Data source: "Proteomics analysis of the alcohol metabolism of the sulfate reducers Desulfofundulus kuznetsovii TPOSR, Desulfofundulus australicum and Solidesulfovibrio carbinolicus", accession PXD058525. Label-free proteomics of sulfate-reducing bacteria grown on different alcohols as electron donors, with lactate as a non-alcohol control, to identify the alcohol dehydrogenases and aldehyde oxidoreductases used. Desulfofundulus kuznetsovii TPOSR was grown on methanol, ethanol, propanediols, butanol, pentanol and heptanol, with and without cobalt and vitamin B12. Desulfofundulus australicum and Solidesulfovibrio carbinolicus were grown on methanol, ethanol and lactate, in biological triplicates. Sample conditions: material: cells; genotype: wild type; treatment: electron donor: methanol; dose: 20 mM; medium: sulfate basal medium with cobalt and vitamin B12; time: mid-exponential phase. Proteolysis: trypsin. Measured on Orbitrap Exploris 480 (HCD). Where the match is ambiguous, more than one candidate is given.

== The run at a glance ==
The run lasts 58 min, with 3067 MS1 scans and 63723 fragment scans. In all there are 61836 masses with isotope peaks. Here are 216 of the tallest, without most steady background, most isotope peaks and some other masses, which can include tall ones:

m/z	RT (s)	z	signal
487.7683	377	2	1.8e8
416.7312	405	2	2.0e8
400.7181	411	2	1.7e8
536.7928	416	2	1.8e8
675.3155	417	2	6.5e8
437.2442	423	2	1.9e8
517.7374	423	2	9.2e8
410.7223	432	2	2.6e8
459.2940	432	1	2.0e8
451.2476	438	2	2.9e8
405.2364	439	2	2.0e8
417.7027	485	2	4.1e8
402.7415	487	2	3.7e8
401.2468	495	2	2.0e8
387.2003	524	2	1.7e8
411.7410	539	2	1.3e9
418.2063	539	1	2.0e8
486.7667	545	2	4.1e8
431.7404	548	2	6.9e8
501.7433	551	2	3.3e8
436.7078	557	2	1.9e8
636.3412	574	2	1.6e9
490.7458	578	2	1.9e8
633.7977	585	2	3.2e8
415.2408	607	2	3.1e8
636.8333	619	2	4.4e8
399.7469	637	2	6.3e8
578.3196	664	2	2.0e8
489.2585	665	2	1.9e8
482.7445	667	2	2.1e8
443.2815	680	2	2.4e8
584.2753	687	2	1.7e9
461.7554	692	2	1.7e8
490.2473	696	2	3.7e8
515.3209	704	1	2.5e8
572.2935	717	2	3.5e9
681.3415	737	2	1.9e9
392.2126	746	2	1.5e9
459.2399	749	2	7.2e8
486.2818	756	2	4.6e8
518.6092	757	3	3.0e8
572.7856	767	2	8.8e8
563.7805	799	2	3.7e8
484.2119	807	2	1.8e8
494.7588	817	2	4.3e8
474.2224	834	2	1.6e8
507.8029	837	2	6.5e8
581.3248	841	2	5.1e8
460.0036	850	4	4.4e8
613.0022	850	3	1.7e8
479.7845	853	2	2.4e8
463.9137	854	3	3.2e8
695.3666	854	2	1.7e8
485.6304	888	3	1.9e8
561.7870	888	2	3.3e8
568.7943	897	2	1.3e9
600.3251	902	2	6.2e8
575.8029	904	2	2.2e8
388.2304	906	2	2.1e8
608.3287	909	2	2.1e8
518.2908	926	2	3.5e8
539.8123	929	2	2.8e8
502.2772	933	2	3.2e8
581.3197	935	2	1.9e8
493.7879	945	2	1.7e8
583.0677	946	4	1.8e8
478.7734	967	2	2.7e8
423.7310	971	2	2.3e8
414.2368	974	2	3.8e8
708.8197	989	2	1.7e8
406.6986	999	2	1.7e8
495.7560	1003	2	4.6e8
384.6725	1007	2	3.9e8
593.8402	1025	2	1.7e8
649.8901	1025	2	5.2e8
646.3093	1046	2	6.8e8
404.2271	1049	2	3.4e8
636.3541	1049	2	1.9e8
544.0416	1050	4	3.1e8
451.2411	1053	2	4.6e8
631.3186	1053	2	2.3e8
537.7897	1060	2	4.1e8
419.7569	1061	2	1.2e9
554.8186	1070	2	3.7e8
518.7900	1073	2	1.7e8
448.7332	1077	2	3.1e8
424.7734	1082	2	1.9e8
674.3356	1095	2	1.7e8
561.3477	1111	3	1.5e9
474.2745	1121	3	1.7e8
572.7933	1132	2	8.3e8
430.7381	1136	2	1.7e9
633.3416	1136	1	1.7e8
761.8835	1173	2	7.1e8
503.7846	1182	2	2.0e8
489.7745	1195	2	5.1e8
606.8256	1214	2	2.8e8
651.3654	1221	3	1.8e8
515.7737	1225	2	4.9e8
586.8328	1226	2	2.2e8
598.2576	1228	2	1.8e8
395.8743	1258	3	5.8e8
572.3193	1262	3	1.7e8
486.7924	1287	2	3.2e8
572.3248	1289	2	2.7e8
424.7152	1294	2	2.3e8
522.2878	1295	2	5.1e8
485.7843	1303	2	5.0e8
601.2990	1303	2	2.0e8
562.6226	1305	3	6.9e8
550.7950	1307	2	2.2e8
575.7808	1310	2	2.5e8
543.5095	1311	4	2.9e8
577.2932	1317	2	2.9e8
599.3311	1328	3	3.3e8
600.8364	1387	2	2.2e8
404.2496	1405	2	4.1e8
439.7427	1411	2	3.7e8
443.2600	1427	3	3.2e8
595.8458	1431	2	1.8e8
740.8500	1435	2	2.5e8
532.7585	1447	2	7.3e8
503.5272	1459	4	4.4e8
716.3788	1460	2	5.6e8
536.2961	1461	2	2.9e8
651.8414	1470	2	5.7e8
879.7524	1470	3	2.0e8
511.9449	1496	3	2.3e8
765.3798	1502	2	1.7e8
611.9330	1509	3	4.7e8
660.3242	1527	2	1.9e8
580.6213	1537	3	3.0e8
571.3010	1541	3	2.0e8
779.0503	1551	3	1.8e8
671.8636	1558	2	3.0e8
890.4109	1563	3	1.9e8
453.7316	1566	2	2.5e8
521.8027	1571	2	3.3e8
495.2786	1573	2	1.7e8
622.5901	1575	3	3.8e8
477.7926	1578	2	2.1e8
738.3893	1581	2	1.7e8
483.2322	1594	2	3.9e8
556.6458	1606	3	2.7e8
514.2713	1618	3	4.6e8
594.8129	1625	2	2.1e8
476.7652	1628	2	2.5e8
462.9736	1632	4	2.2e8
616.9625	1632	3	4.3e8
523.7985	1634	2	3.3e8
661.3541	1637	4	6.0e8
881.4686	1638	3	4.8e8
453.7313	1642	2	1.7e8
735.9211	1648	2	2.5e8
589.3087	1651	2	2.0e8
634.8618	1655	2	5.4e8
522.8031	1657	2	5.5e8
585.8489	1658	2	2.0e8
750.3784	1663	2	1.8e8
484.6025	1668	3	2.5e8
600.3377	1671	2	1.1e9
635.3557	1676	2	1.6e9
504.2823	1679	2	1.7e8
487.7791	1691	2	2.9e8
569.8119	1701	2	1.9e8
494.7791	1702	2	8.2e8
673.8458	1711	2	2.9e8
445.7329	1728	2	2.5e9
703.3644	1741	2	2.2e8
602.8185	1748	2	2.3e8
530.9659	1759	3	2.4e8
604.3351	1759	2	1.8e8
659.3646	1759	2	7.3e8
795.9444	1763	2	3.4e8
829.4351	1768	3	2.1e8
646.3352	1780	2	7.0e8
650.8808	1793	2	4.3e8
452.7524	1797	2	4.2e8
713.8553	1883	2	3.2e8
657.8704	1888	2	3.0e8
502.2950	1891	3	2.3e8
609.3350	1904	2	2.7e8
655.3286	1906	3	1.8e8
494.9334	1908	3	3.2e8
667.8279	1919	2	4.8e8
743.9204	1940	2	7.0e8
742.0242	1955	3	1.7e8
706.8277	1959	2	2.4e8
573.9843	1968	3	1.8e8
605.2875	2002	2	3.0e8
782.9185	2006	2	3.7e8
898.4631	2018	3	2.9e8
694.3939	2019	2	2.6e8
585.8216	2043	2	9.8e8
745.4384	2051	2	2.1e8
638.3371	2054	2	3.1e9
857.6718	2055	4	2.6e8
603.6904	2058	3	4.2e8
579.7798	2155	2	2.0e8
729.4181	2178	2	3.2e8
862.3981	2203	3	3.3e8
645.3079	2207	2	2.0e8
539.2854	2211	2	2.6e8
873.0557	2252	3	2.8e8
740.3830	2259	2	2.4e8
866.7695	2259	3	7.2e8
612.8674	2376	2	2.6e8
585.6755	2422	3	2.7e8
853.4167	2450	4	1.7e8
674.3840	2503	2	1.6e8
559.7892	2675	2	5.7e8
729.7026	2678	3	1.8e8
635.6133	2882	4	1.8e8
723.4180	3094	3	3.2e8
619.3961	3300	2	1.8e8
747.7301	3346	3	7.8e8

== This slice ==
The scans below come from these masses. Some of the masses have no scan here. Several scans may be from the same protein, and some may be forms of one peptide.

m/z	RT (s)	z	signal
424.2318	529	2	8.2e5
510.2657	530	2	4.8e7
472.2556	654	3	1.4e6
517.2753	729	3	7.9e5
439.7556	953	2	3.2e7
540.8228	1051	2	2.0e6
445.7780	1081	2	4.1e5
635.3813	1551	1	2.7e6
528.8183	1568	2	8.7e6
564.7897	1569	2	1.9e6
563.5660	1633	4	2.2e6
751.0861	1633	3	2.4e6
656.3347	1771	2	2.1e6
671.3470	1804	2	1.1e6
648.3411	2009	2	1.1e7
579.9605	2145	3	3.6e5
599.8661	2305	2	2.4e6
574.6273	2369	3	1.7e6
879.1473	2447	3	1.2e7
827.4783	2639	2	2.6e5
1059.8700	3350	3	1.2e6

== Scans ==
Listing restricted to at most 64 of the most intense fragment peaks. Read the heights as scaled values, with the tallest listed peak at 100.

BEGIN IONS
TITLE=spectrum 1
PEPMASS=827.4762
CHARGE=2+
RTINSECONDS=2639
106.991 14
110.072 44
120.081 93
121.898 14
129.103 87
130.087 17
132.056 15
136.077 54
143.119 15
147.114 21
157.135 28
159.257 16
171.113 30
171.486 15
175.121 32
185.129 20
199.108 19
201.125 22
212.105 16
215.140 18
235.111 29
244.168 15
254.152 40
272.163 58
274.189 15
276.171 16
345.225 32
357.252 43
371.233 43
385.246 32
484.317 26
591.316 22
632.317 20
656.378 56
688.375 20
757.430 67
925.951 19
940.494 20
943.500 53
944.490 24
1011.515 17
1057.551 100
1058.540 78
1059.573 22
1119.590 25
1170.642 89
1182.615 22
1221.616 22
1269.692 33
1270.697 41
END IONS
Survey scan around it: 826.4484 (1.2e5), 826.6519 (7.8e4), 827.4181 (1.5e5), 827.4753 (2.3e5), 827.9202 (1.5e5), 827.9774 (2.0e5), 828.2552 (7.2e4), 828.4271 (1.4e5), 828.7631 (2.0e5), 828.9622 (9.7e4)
Plausible peptides:
1. ITGLVINWTPVDLGR | 99%
Labelled peaks: 175.12 = y_1 | 215.14 = b_2 | 244.17 = a_3 | 254.15 = b_3-H2O | 272.16 = b_3 | 345.23 = y_3 | 357.25 = a_4 | 371.23 = int(TGLV) | 385.25 = b_4 | 484.32 = b_5 | 656.38 = y_6 | 757.43 = y_7 | 943.50 = y_8 | 1057.55 = y_9 | 1170.64 = y_10 | 1269.69 = y_11 | 1270.70 = y_11+i

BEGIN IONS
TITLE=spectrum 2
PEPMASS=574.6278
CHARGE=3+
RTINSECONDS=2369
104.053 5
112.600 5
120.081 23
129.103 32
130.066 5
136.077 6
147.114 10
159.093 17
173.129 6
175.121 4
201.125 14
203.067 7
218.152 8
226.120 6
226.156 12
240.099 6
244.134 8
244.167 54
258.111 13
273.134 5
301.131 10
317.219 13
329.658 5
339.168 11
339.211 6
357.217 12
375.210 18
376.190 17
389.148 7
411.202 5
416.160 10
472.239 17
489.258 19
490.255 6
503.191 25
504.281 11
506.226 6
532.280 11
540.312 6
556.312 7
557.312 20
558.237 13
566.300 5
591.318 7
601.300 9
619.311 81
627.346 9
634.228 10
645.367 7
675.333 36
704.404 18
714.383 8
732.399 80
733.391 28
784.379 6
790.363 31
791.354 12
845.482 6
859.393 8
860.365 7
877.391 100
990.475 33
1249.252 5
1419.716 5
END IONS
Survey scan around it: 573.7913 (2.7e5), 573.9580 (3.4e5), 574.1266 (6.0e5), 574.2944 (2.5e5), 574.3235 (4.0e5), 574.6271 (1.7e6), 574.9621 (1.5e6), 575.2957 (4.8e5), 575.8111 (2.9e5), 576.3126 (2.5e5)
Plausible peptides:
1. DKIDFIISDWNMPK | 99%
Labelled peaks: 104.05 = imm. M | 120.08 = imm. F | 129.10 = y_1-H2O | 147.11 = y_1 | 159.09 = imm. W | 173.13 = int(IS-CO) | 201.13 = int(IS) | 203.07 = int(SD) | 226.12 = b_2-H2O | 226.16 = y_2-H2O | 244.13 = b_2 | 244.17 = y_2 | 301.13 = int(WN) | 329.66 = y_5-NH3(2+) | 339.21 = b_3-H2O | 357.22 = b_3 | 375.21 = y_3 | 376.19 = int(IDF) | 389.15 = int(SDW) | 416.16 = int(DWN) | 472.24 = b_4 | 489.26 = y_4 | 503.19 = int(SDWN) | 591.32 = a_5 | 601.30 = b_5-H2O | 619.31 = b_5 | 675.33 = y_5 | 704.40 = a_6 | 714.38 = b_6-H2O | 732.40 = b_6 | 790.36 = y_6 | 845.48 = b_7 | 859.39 = y_7-H2O | 860.37 = y_7-NH3 | 877.39 = y_7 | 990.48 = y_8

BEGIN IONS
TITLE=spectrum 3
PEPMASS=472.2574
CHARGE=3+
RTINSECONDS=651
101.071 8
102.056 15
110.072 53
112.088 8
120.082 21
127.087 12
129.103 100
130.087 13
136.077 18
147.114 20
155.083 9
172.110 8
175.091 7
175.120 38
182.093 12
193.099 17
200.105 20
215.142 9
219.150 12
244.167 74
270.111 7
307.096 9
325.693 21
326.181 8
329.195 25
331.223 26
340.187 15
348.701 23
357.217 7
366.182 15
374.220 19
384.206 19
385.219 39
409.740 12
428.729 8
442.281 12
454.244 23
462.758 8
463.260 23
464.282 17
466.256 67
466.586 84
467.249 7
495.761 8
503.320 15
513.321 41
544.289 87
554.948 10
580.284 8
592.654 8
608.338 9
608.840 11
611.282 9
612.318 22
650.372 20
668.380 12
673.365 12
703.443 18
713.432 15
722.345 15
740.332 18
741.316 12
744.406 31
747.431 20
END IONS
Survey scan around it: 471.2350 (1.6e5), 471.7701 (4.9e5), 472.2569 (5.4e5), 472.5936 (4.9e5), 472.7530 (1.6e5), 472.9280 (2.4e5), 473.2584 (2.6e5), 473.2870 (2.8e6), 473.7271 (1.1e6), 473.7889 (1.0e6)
Plausible peptides:
1. QAKPGDAPHALPGR | 99%
Labelled peaks: 101.07 = a_1 | 110.07 = imm. H | 112.09 = imm. R-NH3 | 127.09 = int(PG-CO) | 155.08 = int(PG) | 172.11 = a_2 | 175.12 = y_1 | 182.09 = b_2-H2O | 200.11 = b_2 | 270.11 = int(PGD) | 325.69 = y_6(2+) | 329.20 = y_3 | 374.22 = y_7(2+) | 409.74 = y_8(2+) | 442.28 = y_4 | 466.26 = precursor-H2O(3+) | 466.59 = precursor-NH3(3+) | 467.25 = y_9(2+) | 495.76 = y_10(2+) | 513.32 = y_5 | 544.29 = y_11(2+) | 580.28 = b_6-NH3 | 608.34 = y_12(2+) | 608.84 = y_12(2+)+i | 612.32 = b_13-NH3(2+) | 650.37 = y_6 | 747.43 = y_7

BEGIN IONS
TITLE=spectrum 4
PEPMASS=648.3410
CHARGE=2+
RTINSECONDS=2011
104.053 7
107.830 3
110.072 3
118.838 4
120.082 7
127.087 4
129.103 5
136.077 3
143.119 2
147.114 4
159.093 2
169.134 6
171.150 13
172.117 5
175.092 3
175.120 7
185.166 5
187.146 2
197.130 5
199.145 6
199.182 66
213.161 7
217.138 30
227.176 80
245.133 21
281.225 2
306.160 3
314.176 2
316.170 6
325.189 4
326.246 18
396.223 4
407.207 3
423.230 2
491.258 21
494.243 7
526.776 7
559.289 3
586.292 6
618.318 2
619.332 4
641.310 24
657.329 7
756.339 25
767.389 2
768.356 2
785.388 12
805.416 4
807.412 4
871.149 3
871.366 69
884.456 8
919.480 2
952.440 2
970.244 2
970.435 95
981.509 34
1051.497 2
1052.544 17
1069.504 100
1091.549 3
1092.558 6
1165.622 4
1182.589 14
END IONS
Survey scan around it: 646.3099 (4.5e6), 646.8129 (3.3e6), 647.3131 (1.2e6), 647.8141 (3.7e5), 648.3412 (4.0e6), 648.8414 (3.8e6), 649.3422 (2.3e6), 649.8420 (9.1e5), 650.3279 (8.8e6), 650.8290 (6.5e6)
Plausible peptides:
1. ILVVDDFSTMR | 99%
Labelled peaks: 104.05 = imm. M | 120.08 = imm. F | 171.15 = int(VV-CO) | 175.12 = y_1 | 185.17 = int(LV-CO) | 199.15 = int(VV) | 199.18 = a_2 | 213.16 = int(LV) | 227.18 = b_2 | 306.16 = y_2 | 326.25 = b_3 | 407.21 = y_3 | 494.24 = y_4 | 641.31 = y_5 | 756.34 = y_6 | 871.37 = y_7 | 970.44 = y_8 | 1051.50 = y_9-H2O | 1069.50 = y_9 | 1182.59 = y_10

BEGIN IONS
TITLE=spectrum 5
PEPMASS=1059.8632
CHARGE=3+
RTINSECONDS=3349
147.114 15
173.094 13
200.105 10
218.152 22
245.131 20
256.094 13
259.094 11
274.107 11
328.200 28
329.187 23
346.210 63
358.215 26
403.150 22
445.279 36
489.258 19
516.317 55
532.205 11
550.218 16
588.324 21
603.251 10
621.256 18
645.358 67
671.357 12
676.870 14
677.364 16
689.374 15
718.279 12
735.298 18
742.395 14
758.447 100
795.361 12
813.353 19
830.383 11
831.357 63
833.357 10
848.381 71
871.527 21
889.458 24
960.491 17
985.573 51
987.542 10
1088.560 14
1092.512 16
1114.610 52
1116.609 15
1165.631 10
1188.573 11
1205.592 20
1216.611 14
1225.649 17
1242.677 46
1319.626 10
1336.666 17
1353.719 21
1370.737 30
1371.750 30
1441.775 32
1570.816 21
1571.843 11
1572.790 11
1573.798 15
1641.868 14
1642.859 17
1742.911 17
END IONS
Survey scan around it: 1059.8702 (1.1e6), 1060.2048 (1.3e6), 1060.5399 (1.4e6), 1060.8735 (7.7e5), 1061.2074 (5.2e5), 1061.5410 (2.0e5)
Plausible peptides:
1. GSEEFANLPFLMVTAEAQQENIIEAVQAK | 90%
Labelled peaks: 147.11 = y_1 | 173.09 = int(TA) | 200.11 = int(AQ) | 218.15 = y_2 | 245.13 = int(PF) | 256.09 = b_3-H2O | 259.09 = int(EE) | 274.11 = b_3 | 328.20 = y_3-H2O | 329.19 = y_3-NH3 | 346.21 = y_3 | 358.22 = int(LPF) | 403.15 = b_4 | 445.28 = y_4 | 489.26 = int(PFLM) | 516.32 = y_5 | 532.21 = b_5-H2O | 550.22 = b_5 | 588.32 = int(PFLMV) | 603.25 = b_6-H2O | 621.26 = b_6 | 645.36 = y_6 | 676.87 = y_12-H2O(2+) | 677.36 = y_12-NH3(2+) | 689.37 = int(PFLMVT) | 718.28 = b_7-NH3 | 735.30 = b_7 | 758.45 = y_7 | 830.38 = b_8-H2O | 831.36 = b_8-NH3 | 848.38 = b_8 | 871.53 = y_8 | 985.57 = y_9 | 1092.51 = b_10 | 1114.61 = y_10 | 1165.63 = y_21(2+) | 1188.57 = b_11-NH3 | 1205.59 = b_11 | 1225.65 = y_11-NH3 | 1242.68 = y_11 | 1319.63 = b_12-NH3 | 1353.72 = y_12-NH3 | 1370.74 = y_12 | 1371.75 = y_12+i | 1441.78 = y_13 | 1570.82 = y_14 | 1641.87 = y_15 | 1642.86 = y_15+i | 1742.91 = y_16

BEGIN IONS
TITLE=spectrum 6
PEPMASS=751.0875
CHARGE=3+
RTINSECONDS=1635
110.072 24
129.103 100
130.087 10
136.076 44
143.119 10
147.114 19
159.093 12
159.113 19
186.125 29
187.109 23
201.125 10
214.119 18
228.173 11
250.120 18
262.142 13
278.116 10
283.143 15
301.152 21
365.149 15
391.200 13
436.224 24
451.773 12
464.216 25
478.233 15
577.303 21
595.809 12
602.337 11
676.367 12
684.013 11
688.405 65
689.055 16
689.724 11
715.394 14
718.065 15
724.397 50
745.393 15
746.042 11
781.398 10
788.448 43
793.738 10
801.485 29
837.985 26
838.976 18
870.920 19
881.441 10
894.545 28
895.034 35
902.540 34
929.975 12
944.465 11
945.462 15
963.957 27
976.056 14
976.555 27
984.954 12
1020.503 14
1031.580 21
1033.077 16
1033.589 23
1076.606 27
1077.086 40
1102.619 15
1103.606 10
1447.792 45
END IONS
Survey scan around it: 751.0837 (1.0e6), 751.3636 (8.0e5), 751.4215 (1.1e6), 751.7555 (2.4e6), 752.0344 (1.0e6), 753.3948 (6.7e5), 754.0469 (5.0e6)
Plausible peptides:
1. VSNYIVKPFTAETLGQKIDK | 99%
Labelled peaks: 129.10 = y_1-H2O | 130.09 = y_1-NH3 | 136.08 = imm. Y | 147.11 = y_1 | 159.11 = a_2 | 187.11 = b_2 | 228.17 = int(VK) | 250.12 = int(NY-CO) | 262.14 = y_2 | 278.12 = int(NY) | 283.14 = b_3-H2O | 301.15 = b_3 | 365.15 = int(SNY) | 391.20 = int(NYI) | 436.22 = a_4 | 451.77 = y_8(2+) | 464.22 = b_4 | 478.23 = int(SNYI) | 577.30 = b_5 | 602.34 = y_11(2+) | 676.37 = b_6 | 688.41 = y_6 | 689.06 = y_18(3+) | 715.39 = y_13-H2O(2+) | 718.07 = y_19(3+) | 724.40 = y_13(2+) | 788.45 = y_14(2+) | 801.49 = y_7 | 837.99 = y_15(2+) | 902.54 = y_8 | 976.06 = y_17(2+) | 976.56 = y_17(2+)+i | 1031.58 = y_9 | 1033.08 = y_18(2+) | 1076.61 = y_19(2+) | 1102.62 = y_10 | 1447.79 = y_13

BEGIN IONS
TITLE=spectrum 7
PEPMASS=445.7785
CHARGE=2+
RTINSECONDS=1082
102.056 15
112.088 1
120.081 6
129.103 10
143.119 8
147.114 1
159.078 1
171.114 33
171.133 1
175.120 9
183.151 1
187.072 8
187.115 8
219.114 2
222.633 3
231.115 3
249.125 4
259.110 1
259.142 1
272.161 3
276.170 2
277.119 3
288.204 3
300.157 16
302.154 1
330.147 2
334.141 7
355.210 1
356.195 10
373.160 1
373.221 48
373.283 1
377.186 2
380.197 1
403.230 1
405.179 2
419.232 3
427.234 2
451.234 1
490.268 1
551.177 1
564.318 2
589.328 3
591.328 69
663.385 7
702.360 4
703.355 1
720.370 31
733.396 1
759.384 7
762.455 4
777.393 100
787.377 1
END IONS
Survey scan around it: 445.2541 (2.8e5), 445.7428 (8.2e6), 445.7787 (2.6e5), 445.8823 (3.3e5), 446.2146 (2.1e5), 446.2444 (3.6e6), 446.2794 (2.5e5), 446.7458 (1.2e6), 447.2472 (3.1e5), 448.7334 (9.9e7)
Plausible peptides:
1. KVVLFER | 98%
Labelled peaks: 102.06 = imm. E | 112.09 = imm. R-NH3 | 120.08 = imm. F | 175.12 = y_1 | 373.22 = y_6-NH3(2+) | 451.23 = y_3 | 564.32 = y_4 | 663.39 = y_5 | 762.46 = y_6

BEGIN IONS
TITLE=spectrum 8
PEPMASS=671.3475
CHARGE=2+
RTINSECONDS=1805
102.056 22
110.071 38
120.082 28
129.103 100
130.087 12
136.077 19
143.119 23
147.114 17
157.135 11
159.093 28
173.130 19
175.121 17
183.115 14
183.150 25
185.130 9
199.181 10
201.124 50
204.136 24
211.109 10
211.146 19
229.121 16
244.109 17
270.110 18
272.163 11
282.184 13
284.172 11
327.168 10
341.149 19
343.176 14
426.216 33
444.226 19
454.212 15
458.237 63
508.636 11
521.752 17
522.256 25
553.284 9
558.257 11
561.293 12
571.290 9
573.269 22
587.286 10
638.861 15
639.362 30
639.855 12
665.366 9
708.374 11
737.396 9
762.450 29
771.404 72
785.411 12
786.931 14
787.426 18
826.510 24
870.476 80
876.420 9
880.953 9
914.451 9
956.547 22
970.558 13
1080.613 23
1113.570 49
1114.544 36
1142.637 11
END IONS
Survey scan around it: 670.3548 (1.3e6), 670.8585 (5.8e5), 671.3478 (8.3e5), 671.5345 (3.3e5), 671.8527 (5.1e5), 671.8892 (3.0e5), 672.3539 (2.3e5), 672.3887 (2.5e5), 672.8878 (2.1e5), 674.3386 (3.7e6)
Plausible peptides:
1. EVGWVVVDGPER | 99%
Labelled peaks: 102.06 = a_1 | 159.09 = imm. W | 175.12 = y_1 | 201.12 = a_2 | 211.11 = b_2-H2O | 229.12 = b_2 | 270.11 = int(DGP) | 343.18 = int(VGW) | 454.21 = b_4-H2O | 458.24 = y_4 | 553.28 = b_5-H2O | 571.29 = b_5 | 573.27 = y_5 | 771.40 = y_7 | 870.48 = y_8 | 1113.57 = y_10

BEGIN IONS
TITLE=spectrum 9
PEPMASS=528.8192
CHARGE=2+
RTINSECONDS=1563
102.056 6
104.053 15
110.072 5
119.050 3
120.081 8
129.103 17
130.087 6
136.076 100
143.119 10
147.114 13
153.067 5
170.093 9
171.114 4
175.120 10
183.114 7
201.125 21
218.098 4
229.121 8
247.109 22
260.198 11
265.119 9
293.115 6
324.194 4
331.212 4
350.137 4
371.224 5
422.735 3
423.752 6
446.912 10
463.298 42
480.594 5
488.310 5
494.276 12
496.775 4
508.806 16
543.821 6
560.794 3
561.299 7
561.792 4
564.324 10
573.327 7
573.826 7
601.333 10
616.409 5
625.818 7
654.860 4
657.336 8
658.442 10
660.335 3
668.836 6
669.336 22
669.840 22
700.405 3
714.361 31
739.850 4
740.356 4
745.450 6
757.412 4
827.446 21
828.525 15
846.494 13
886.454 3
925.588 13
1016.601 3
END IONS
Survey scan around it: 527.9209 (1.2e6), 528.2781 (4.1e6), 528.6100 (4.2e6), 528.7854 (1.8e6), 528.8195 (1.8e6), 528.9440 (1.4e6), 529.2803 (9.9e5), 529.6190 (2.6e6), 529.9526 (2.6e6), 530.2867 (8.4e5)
Plausible peptides:
1. MPGIELLRK | 90%
Labelled peaks: 102.06 = imm. E | 104.05 = imm. M | 129.10 = y_1-H2O | 130.09 = y_1-NH3 | 147.11 = y_1 | 463.30 = y_8(2+) | 828.53 = y_7 | 925.59 = y_8

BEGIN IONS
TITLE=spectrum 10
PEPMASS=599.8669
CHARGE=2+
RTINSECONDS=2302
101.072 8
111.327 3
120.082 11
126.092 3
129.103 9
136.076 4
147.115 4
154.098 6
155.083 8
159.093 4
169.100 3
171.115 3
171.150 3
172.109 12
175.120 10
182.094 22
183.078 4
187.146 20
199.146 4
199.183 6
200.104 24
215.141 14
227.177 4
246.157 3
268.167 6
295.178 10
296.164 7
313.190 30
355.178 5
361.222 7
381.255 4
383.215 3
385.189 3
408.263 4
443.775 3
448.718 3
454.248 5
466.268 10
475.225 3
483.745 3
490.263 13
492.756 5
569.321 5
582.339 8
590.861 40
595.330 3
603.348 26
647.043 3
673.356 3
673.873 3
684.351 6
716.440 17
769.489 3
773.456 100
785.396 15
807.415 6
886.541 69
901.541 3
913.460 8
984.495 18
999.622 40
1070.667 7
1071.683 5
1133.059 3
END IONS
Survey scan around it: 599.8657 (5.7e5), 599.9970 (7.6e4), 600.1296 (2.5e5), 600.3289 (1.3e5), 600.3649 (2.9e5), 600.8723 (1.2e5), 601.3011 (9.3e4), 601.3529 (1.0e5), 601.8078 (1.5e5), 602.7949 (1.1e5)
Plausible peptides:
1. QAILGLIESVR | 99%
Labelled peaks: 101.07 = a_1 | 171.12 = int(LG) | 172.11 = a_2 | 175.12 = y_1 | 182.09 = b_2-H2O | 183.08 = b_2-NH3 | 199.18 = int(IL-CO) | 200.10 = b_2 | 227.18 = int(IL) | 295.18 = b_3-H2O | 296.16 = b_3-NH3 | 313.19 = b_3 | 361.22 = y_3 | 408.26 = b_4-H2O | 443.78 = y_8(2+) | 466.27 = b_5-NH3 | 490.26 = y_4 | 590.86 = precursor-H2O(2+) | 603.35 = y_5 | 716.44 = y_6 | 773.46 = y_7 | 886.54 = y_8 | 999.62 = y_9 | 1070.67 = y_10

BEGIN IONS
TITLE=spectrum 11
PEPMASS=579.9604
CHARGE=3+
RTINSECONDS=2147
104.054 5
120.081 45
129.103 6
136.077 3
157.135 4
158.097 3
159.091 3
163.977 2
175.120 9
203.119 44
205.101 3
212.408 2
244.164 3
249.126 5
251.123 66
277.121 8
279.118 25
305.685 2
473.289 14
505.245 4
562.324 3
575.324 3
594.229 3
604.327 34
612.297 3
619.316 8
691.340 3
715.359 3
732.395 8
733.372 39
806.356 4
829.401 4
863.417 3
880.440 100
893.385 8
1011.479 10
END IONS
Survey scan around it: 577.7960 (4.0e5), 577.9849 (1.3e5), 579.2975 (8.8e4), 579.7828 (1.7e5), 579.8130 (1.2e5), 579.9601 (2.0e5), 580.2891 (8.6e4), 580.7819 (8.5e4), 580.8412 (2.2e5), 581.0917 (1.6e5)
Relative to scan 2, this peptide measures about 16.00 Da heavier. The peaks in common include that scan's b_5, b_6 and y_2. Moved by the same mass: scan 2's y_4 to 505.25, y_6 to 806.36, y_7 to 893.39.
Plausible peptides:
1. DKIDFIISDWNM(ox)PK | 99%
Labelled peaks: 104.05 = imm. M | 120.08 = imm. F | 129.10 = y_1-H2O | 159.09 = imm. W | 244.16 = y_2 | 505.25 = y_4 | 619.32 = b_5 | 691.34 = y_11(2+) | 715.36 = b_6-NH3 | 732.40 = b_6 | 806.36 = y_6 | 893.39 = y_7
Apparently also in the isolation window: FMFEMANIR, charge 2, m/z 579.78; its peaks: 175.12 = y_1 | 279.12 = b_2 | 604.33 = y_5 | 733.37 = y_6 | 880.44 = y_7 | 1011.48 = y_8

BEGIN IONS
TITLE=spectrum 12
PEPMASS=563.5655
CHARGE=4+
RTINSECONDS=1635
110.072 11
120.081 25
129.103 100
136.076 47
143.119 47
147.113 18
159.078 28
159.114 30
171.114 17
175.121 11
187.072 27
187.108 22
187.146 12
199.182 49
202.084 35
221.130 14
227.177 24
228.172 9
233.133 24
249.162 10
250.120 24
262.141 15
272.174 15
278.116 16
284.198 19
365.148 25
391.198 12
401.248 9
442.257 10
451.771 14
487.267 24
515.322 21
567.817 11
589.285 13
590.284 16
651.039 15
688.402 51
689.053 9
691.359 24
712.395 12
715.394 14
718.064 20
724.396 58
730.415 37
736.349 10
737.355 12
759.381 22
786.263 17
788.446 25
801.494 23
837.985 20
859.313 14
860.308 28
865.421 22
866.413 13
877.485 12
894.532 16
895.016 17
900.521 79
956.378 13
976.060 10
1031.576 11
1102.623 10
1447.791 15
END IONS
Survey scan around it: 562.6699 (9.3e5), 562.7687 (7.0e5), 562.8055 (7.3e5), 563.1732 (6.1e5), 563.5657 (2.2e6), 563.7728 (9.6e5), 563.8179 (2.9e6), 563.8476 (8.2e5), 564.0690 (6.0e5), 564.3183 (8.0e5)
Same neutral mass as scan 6, in a different charge state and at about the same time. Recurring here: that scan's y_10, y_13, y_13(2+), y_14(2+), y_15(2+), y_17(2+), y_18(3+) and y_19(3+).
Plausible peptides:
1. VSNYIVKPFTAETLGQKIDK | 99%
Labelled peaks: 120.08 = imm. F | 129.10 = y_1-H2O | 136.08 = imm. Y | 147.11 = y_1 | 159.11 = a_2 | 187.11 = b_2 | 262.14 = y_2 | 365.15 = int(SNY) | 391.20 = int(NYI) | 401.25 = y_7(2+) | 442.26 = b_8-H2O(2+) | 451.77 = y_8(2+) | 651.04 = y_17(3+) | 688.40 = y_6 | 689.05 = y_18(3+) | 715.39 = y_13-H2O(2+) | 718.06 = y_19(3+) | 724.40 = y_13(2+) | 788.45 = y_14(2+) | 801.49 = y_7 | 837.99 = y_15(2+) | 894.53 = y_16(2+) | 976.06 = y_17(2+) | 1031.58 = y_9 | 1102.62 = y_10 | 1447.79 = y_13

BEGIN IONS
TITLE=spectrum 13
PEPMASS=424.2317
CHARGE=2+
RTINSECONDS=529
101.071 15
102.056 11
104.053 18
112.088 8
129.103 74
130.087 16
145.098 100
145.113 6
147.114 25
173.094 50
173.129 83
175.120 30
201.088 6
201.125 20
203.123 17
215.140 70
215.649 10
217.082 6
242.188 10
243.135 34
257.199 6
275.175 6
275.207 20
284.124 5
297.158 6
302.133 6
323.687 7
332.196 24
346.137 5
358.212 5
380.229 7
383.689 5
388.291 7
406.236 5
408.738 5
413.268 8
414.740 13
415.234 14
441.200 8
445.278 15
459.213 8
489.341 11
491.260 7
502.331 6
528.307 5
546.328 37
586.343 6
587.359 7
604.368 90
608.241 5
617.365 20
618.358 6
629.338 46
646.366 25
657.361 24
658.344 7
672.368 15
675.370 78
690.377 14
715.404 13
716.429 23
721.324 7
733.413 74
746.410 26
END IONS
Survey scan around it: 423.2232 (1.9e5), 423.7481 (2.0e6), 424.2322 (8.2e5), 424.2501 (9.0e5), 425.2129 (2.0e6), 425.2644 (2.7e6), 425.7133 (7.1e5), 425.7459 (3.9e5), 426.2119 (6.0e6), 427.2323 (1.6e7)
Plausible peptides:
1. TAETLGQK | 60%
2. TAEGKDVK | 35%
Labelled peaks for the leading candidate: 101.07 = imm. Q | 102.06 = imm. E | 129.10 = y_1-H2O | 130.09 = y_1-NH3 | 145.10 = a_2 | 147.11 = y_1 | 173.09 = b_2 | 275.18 = y_2 | 284.12 = b_3-H2O | 302.13 = b_3 | 332.20 = y_3 | 445.28 = y_4 | 546.33 = y_5 | 657.36 = y_6-H2O | 658.34 = y_6-NH3 | 675.37 = y_6 | 746.41 = y_7

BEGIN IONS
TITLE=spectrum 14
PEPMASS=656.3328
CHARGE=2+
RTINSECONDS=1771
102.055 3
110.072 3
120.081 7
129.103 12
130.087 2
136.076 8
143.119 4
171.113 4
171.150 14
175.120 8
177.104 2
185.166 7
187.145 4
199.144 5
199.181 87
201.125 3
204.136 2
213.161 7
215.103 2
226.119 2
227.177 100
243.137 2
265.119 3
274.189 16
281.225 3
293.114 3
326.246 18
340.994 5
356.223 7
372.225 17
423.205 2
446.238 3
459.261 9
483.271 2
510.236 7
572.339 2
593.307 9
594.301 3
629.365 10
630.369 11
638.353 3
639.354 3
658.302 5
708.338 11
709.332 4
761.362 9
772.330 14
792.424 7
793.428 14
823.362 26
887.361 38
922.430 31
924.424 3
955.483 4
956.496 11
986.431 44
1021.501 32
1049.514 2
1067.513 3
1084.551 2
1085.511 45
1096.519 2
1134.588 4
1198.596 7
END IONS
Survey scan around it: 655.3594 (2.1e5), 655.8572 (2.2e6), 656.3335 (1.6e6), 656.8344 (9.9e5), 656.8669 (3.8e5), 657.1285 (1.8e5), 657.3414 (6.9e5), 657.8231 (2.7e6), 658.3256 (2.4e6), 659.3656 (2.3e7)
Relative to scan 4, this peptide measures about 15.98 Da heavier. Recurring here: that scan's b_2, b_3 and y_1. Moved by the same mass: scan 4's y_4 to 510.24, y_6 to 772.33, y_7 to 887.36, y_8 to 986.43.
Plausible peptides:
1. ILVVDDFSTM(ox)R | 90%
Labelled peaks: 120.08 = imm. F | 171.15 = int(VV-CO) | 175.12 = y_1 | 185.17 = int(LV-CO) | 199.14 = int(VV) | 199.18 = a_2 | 213.16 = int(LV) | 215.10 = int(VD) | 227.18 = b_2 | 326.25 = b_3 | 423.21 = y_3 | 446.24 = y_4-CH4SO | 510.24 = y_4 | 593.31 = y_5-CH4SO | 708.34 = y_6-CH4SO | 772.33 = y_6 | 823.36 = y_7-CH4SO | 887.36 = y_7 | 922.43 = y_8-CH4SO | 986.43 = y_8 | 1021.50 = y_9-CH4SO | 1134.59 = y_10-CH4SO
Apparently also in the isolation window: LLEYYGLSPAGK, charge 2, m/z 655.86; its peaks: 204.14 = y_2 | 356.22 = b_3 | 372.23 = y_4 | 459.26 = y_5 | 572.34 = y_6 | 629.37 = y_7 | 792.42 = y_8

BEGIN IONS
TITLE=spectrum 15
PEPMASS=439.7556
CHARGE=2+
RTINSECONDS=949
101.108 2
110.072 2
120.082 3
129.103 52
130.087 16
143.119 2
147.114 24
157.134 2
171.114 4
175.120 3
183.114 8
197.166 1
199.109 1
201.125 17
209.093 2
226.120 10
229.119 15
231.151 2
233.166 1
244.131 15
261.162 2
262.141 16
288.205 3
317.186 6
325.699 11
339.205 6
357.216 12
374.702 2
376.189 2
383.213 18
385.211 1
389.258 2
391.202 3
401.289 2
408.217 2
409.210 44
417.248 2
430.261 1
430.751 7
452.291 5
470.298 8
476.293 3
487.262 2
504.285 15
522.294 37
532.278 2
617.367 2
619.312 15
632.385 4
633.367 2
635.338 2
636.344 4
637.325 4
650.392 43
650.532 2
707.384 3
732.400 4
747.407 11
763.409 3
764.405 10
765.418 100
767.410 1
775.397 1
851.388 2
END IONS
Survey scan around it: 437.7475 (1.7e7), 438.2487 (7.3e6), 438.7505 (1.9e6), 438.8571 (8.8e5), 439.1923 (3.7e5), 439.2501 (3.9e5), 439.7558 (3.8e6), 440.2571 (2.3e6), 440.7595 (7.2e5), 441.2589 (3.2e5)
Plausible peptides:
1. IDKIFDK | 99%
Labelled peaks: 101.11 = imm. K | 120.08 = imm. F | 129.10 = y_1-H2O | 130.09 = y_1-NH3 | 147.11 = y_1 | 201.13 = a_2 | 229.12 = b_2 | 233.17 = int(IF-CO) | 244.13 = y_2-H2O | 261.16 = int(IF) | 262.14 = y_2 | 317.19 = y_5-NH3(2+) | 325.70 = y_5(2+) | 339.21 = b_3-H2O | 357.22 = b_3 | 374.70 = y_6-NH3(2+) | 376.19 = int(IFD) | 383.21 = y_6(2+) | 389.26 = int(KIF) | 391.20 = y_3-H2O | 409.21 = y_3 | 430.75 = precursor-H2O(2+) | 452.29 = b_4-H2O | 470.30 = b_4 | 504.29 = y_4-H2O | 522.29 = y_4 | 617.37 = b_5 | 632.39 = y_5-H2O | 633.37 = y_5-NH3 | 650.39 = y_5 | 732.40 = b_6 | 747.41 = y_6-H2O | 765.42 = y_6

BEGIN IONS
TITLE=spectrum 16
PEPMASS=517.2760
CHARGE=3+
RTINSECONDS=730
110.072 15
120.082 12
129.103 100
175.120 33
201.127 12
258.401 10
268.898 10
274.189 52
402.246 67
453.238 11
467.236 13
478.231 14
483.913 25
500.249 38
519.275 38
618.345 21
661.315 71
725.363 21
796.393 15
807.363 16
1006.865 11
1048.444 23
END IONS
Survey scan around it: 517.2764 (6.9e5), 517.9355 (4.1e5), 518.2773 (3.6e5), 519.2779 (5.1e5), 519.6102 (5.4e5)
Plausible peptides: no reliable match

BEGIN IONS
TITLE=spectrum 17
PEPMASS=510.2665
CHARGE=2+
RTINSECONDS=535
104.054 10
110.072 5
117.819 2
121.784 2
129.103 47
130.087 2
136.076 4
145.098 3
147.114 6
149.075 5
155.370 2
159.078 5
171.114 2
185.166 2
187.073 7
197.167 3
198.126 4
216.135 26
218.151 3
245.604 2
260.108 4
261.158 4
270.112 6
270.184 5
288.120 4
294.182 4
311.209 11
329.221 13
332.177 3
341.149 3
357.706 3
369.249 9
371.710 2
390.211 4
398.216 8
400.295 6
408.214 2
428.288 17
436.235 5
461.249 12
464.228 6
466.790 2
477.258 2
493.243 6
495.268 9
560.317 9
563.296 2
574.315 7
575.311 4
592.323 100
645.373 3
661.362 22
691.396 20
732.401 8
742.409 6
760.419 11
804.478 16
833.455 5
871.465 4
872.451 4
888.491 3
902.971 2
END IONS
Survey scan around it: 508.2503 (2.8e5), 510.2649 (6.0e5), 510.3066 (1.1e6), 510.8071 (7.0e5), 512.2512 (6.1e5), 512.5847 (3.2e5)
Plausible peptides:
1. GETATVANTR | 90%
Labelled peaks: 159.08 = a_2 | 187.07 = b_2 | 270.11 = b_3-H2O | 288.12 = b_3 | 341.15 = b_4-H2O | 390.21 = y_3 | 461.25 = y_4 | 560.32 = y_5 | 661.36 = y_6 | 732.40 = y_7 | 833.46 = y_8

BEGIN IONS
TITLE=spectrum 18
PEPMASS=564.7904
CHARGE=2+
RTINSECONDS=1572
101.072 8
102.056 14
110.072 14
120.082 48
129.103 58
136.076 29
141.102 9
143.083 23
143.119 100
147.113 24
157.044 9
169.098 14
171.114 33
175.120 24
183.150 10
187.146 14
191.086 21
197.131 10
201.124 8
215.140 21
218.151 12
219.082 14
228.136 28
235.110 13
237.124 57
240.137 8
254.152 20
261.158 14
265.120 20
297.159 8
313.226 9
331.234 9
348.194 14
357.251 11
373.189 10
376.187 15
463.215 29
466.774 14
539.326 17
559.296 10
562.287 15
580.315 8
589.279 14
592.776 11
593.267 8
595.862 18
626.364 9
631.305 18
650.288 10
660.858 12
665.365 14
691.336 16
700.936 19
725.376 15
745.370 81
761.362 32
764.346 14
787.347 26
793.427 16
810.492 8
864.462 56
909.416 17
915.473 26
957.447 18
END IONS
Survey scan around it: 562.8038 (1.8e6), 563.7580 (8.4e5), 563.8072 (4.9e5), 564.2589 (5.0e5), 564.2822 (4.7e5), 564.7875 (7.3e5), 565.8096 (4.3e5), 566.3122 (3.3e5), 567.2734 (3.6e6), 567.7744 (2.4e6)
Plausible peptides:
1. TYAQETLFR | 99%
Labelled peaks: 101.07 = imm. Q | 102.06 = imm. E | 120.08 = imm. F | 136.08 = imm. Y | 175.12 = y_1 | 237.12 = a_2 | 265.12 = b_2 | 593.27 = b_5 | 665.37 = y_5 | 793.43 = y_6 | 864.46 = y_7

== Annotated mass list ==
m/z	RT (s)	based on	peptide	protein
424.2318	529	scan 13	TAETLGQK (uncertain)	Response regulator (A0A4P6HM72), if the peptide is right
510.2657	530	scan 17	GETATVANTR	thi4
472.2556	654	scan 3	QAKPGDAPHALPGR	Nitroreductase (A0A4P6HNE1)
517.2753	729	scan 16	unknown	-
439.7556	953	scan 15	IDKIFDK	Response regulator (A0A4P6HM72)
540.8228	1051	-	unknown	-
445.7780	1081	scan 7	KVVLFER	thi4
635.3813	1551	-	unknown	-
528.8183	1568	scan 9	MPGIELLRK	Response regulator (A0A4P6HM72)
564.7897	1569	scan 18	TYAQETLFR	Nitroreductase (A0A4P6HNE1)
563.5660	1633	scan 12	VSNYIVKPFTAETLGQKIDK	Response regulator (A0A4P6HM72)
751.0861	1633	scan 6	VSNYIVKPFTAETLGQKIDK	Response regulator (A0A4P6HM72)
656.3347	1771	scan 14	ILVVDDFSTM(ox)R	Response regulator (A0A4P6HM72)
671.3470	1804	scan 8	EVGWVVVDGPER	Nitroreductase (A0A4P6HNE1)
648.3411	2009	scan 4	ILVVDDFSTMR	Response regulator (A0A4P6HM72)
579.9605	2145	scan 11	DKIDFIISDWNM(ox)PK	Response regulator (A0A4P6HM72)
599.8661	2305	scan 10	QAILGLIESVR	Nitroreductase (A0A4P6HNE1)
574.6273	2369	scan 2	DKIDFIISDWNMPK	Response regulator (A0A4P6HM72)
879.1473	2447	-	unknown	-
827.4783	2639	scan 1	ITGLVINWTPVDLGR	thi4
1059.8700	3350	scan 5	GSEEFANLPFLMVTAEAQQENIIEAVQAK	Response regulator (A0A4P6HM72)

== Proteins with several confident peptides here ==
- Scans 1, 7 and 17: 3 peptides of Thiamine thiazole synthase (thi4, A0A1M6K7G9, Desulfofundulus thermosubterraneus). These scans cover residues 50-56, 137-151 and 204-213 of its 257 residues.
- Scans 2, 4, 5, 6, 9, 11, 12, 14 and 15: 6 peptides of Response regulator (C3Y92_11525, A0A4P6HM72, Solidesulfovibrio carbinolicus). These scans cover residues 9-19, 50-72 and 75-127 of its 127 residues. Scan 13 may belong here too.
- Scans 3, 8, 10 and 18: 4 peptides of Nitroreductase (C3Y92_10055, A0A4P6HNE1, Solidesulfovibrio carbinolicus). These scans cover residues 27-40, 95-114 and 124-135 of its 273 residues.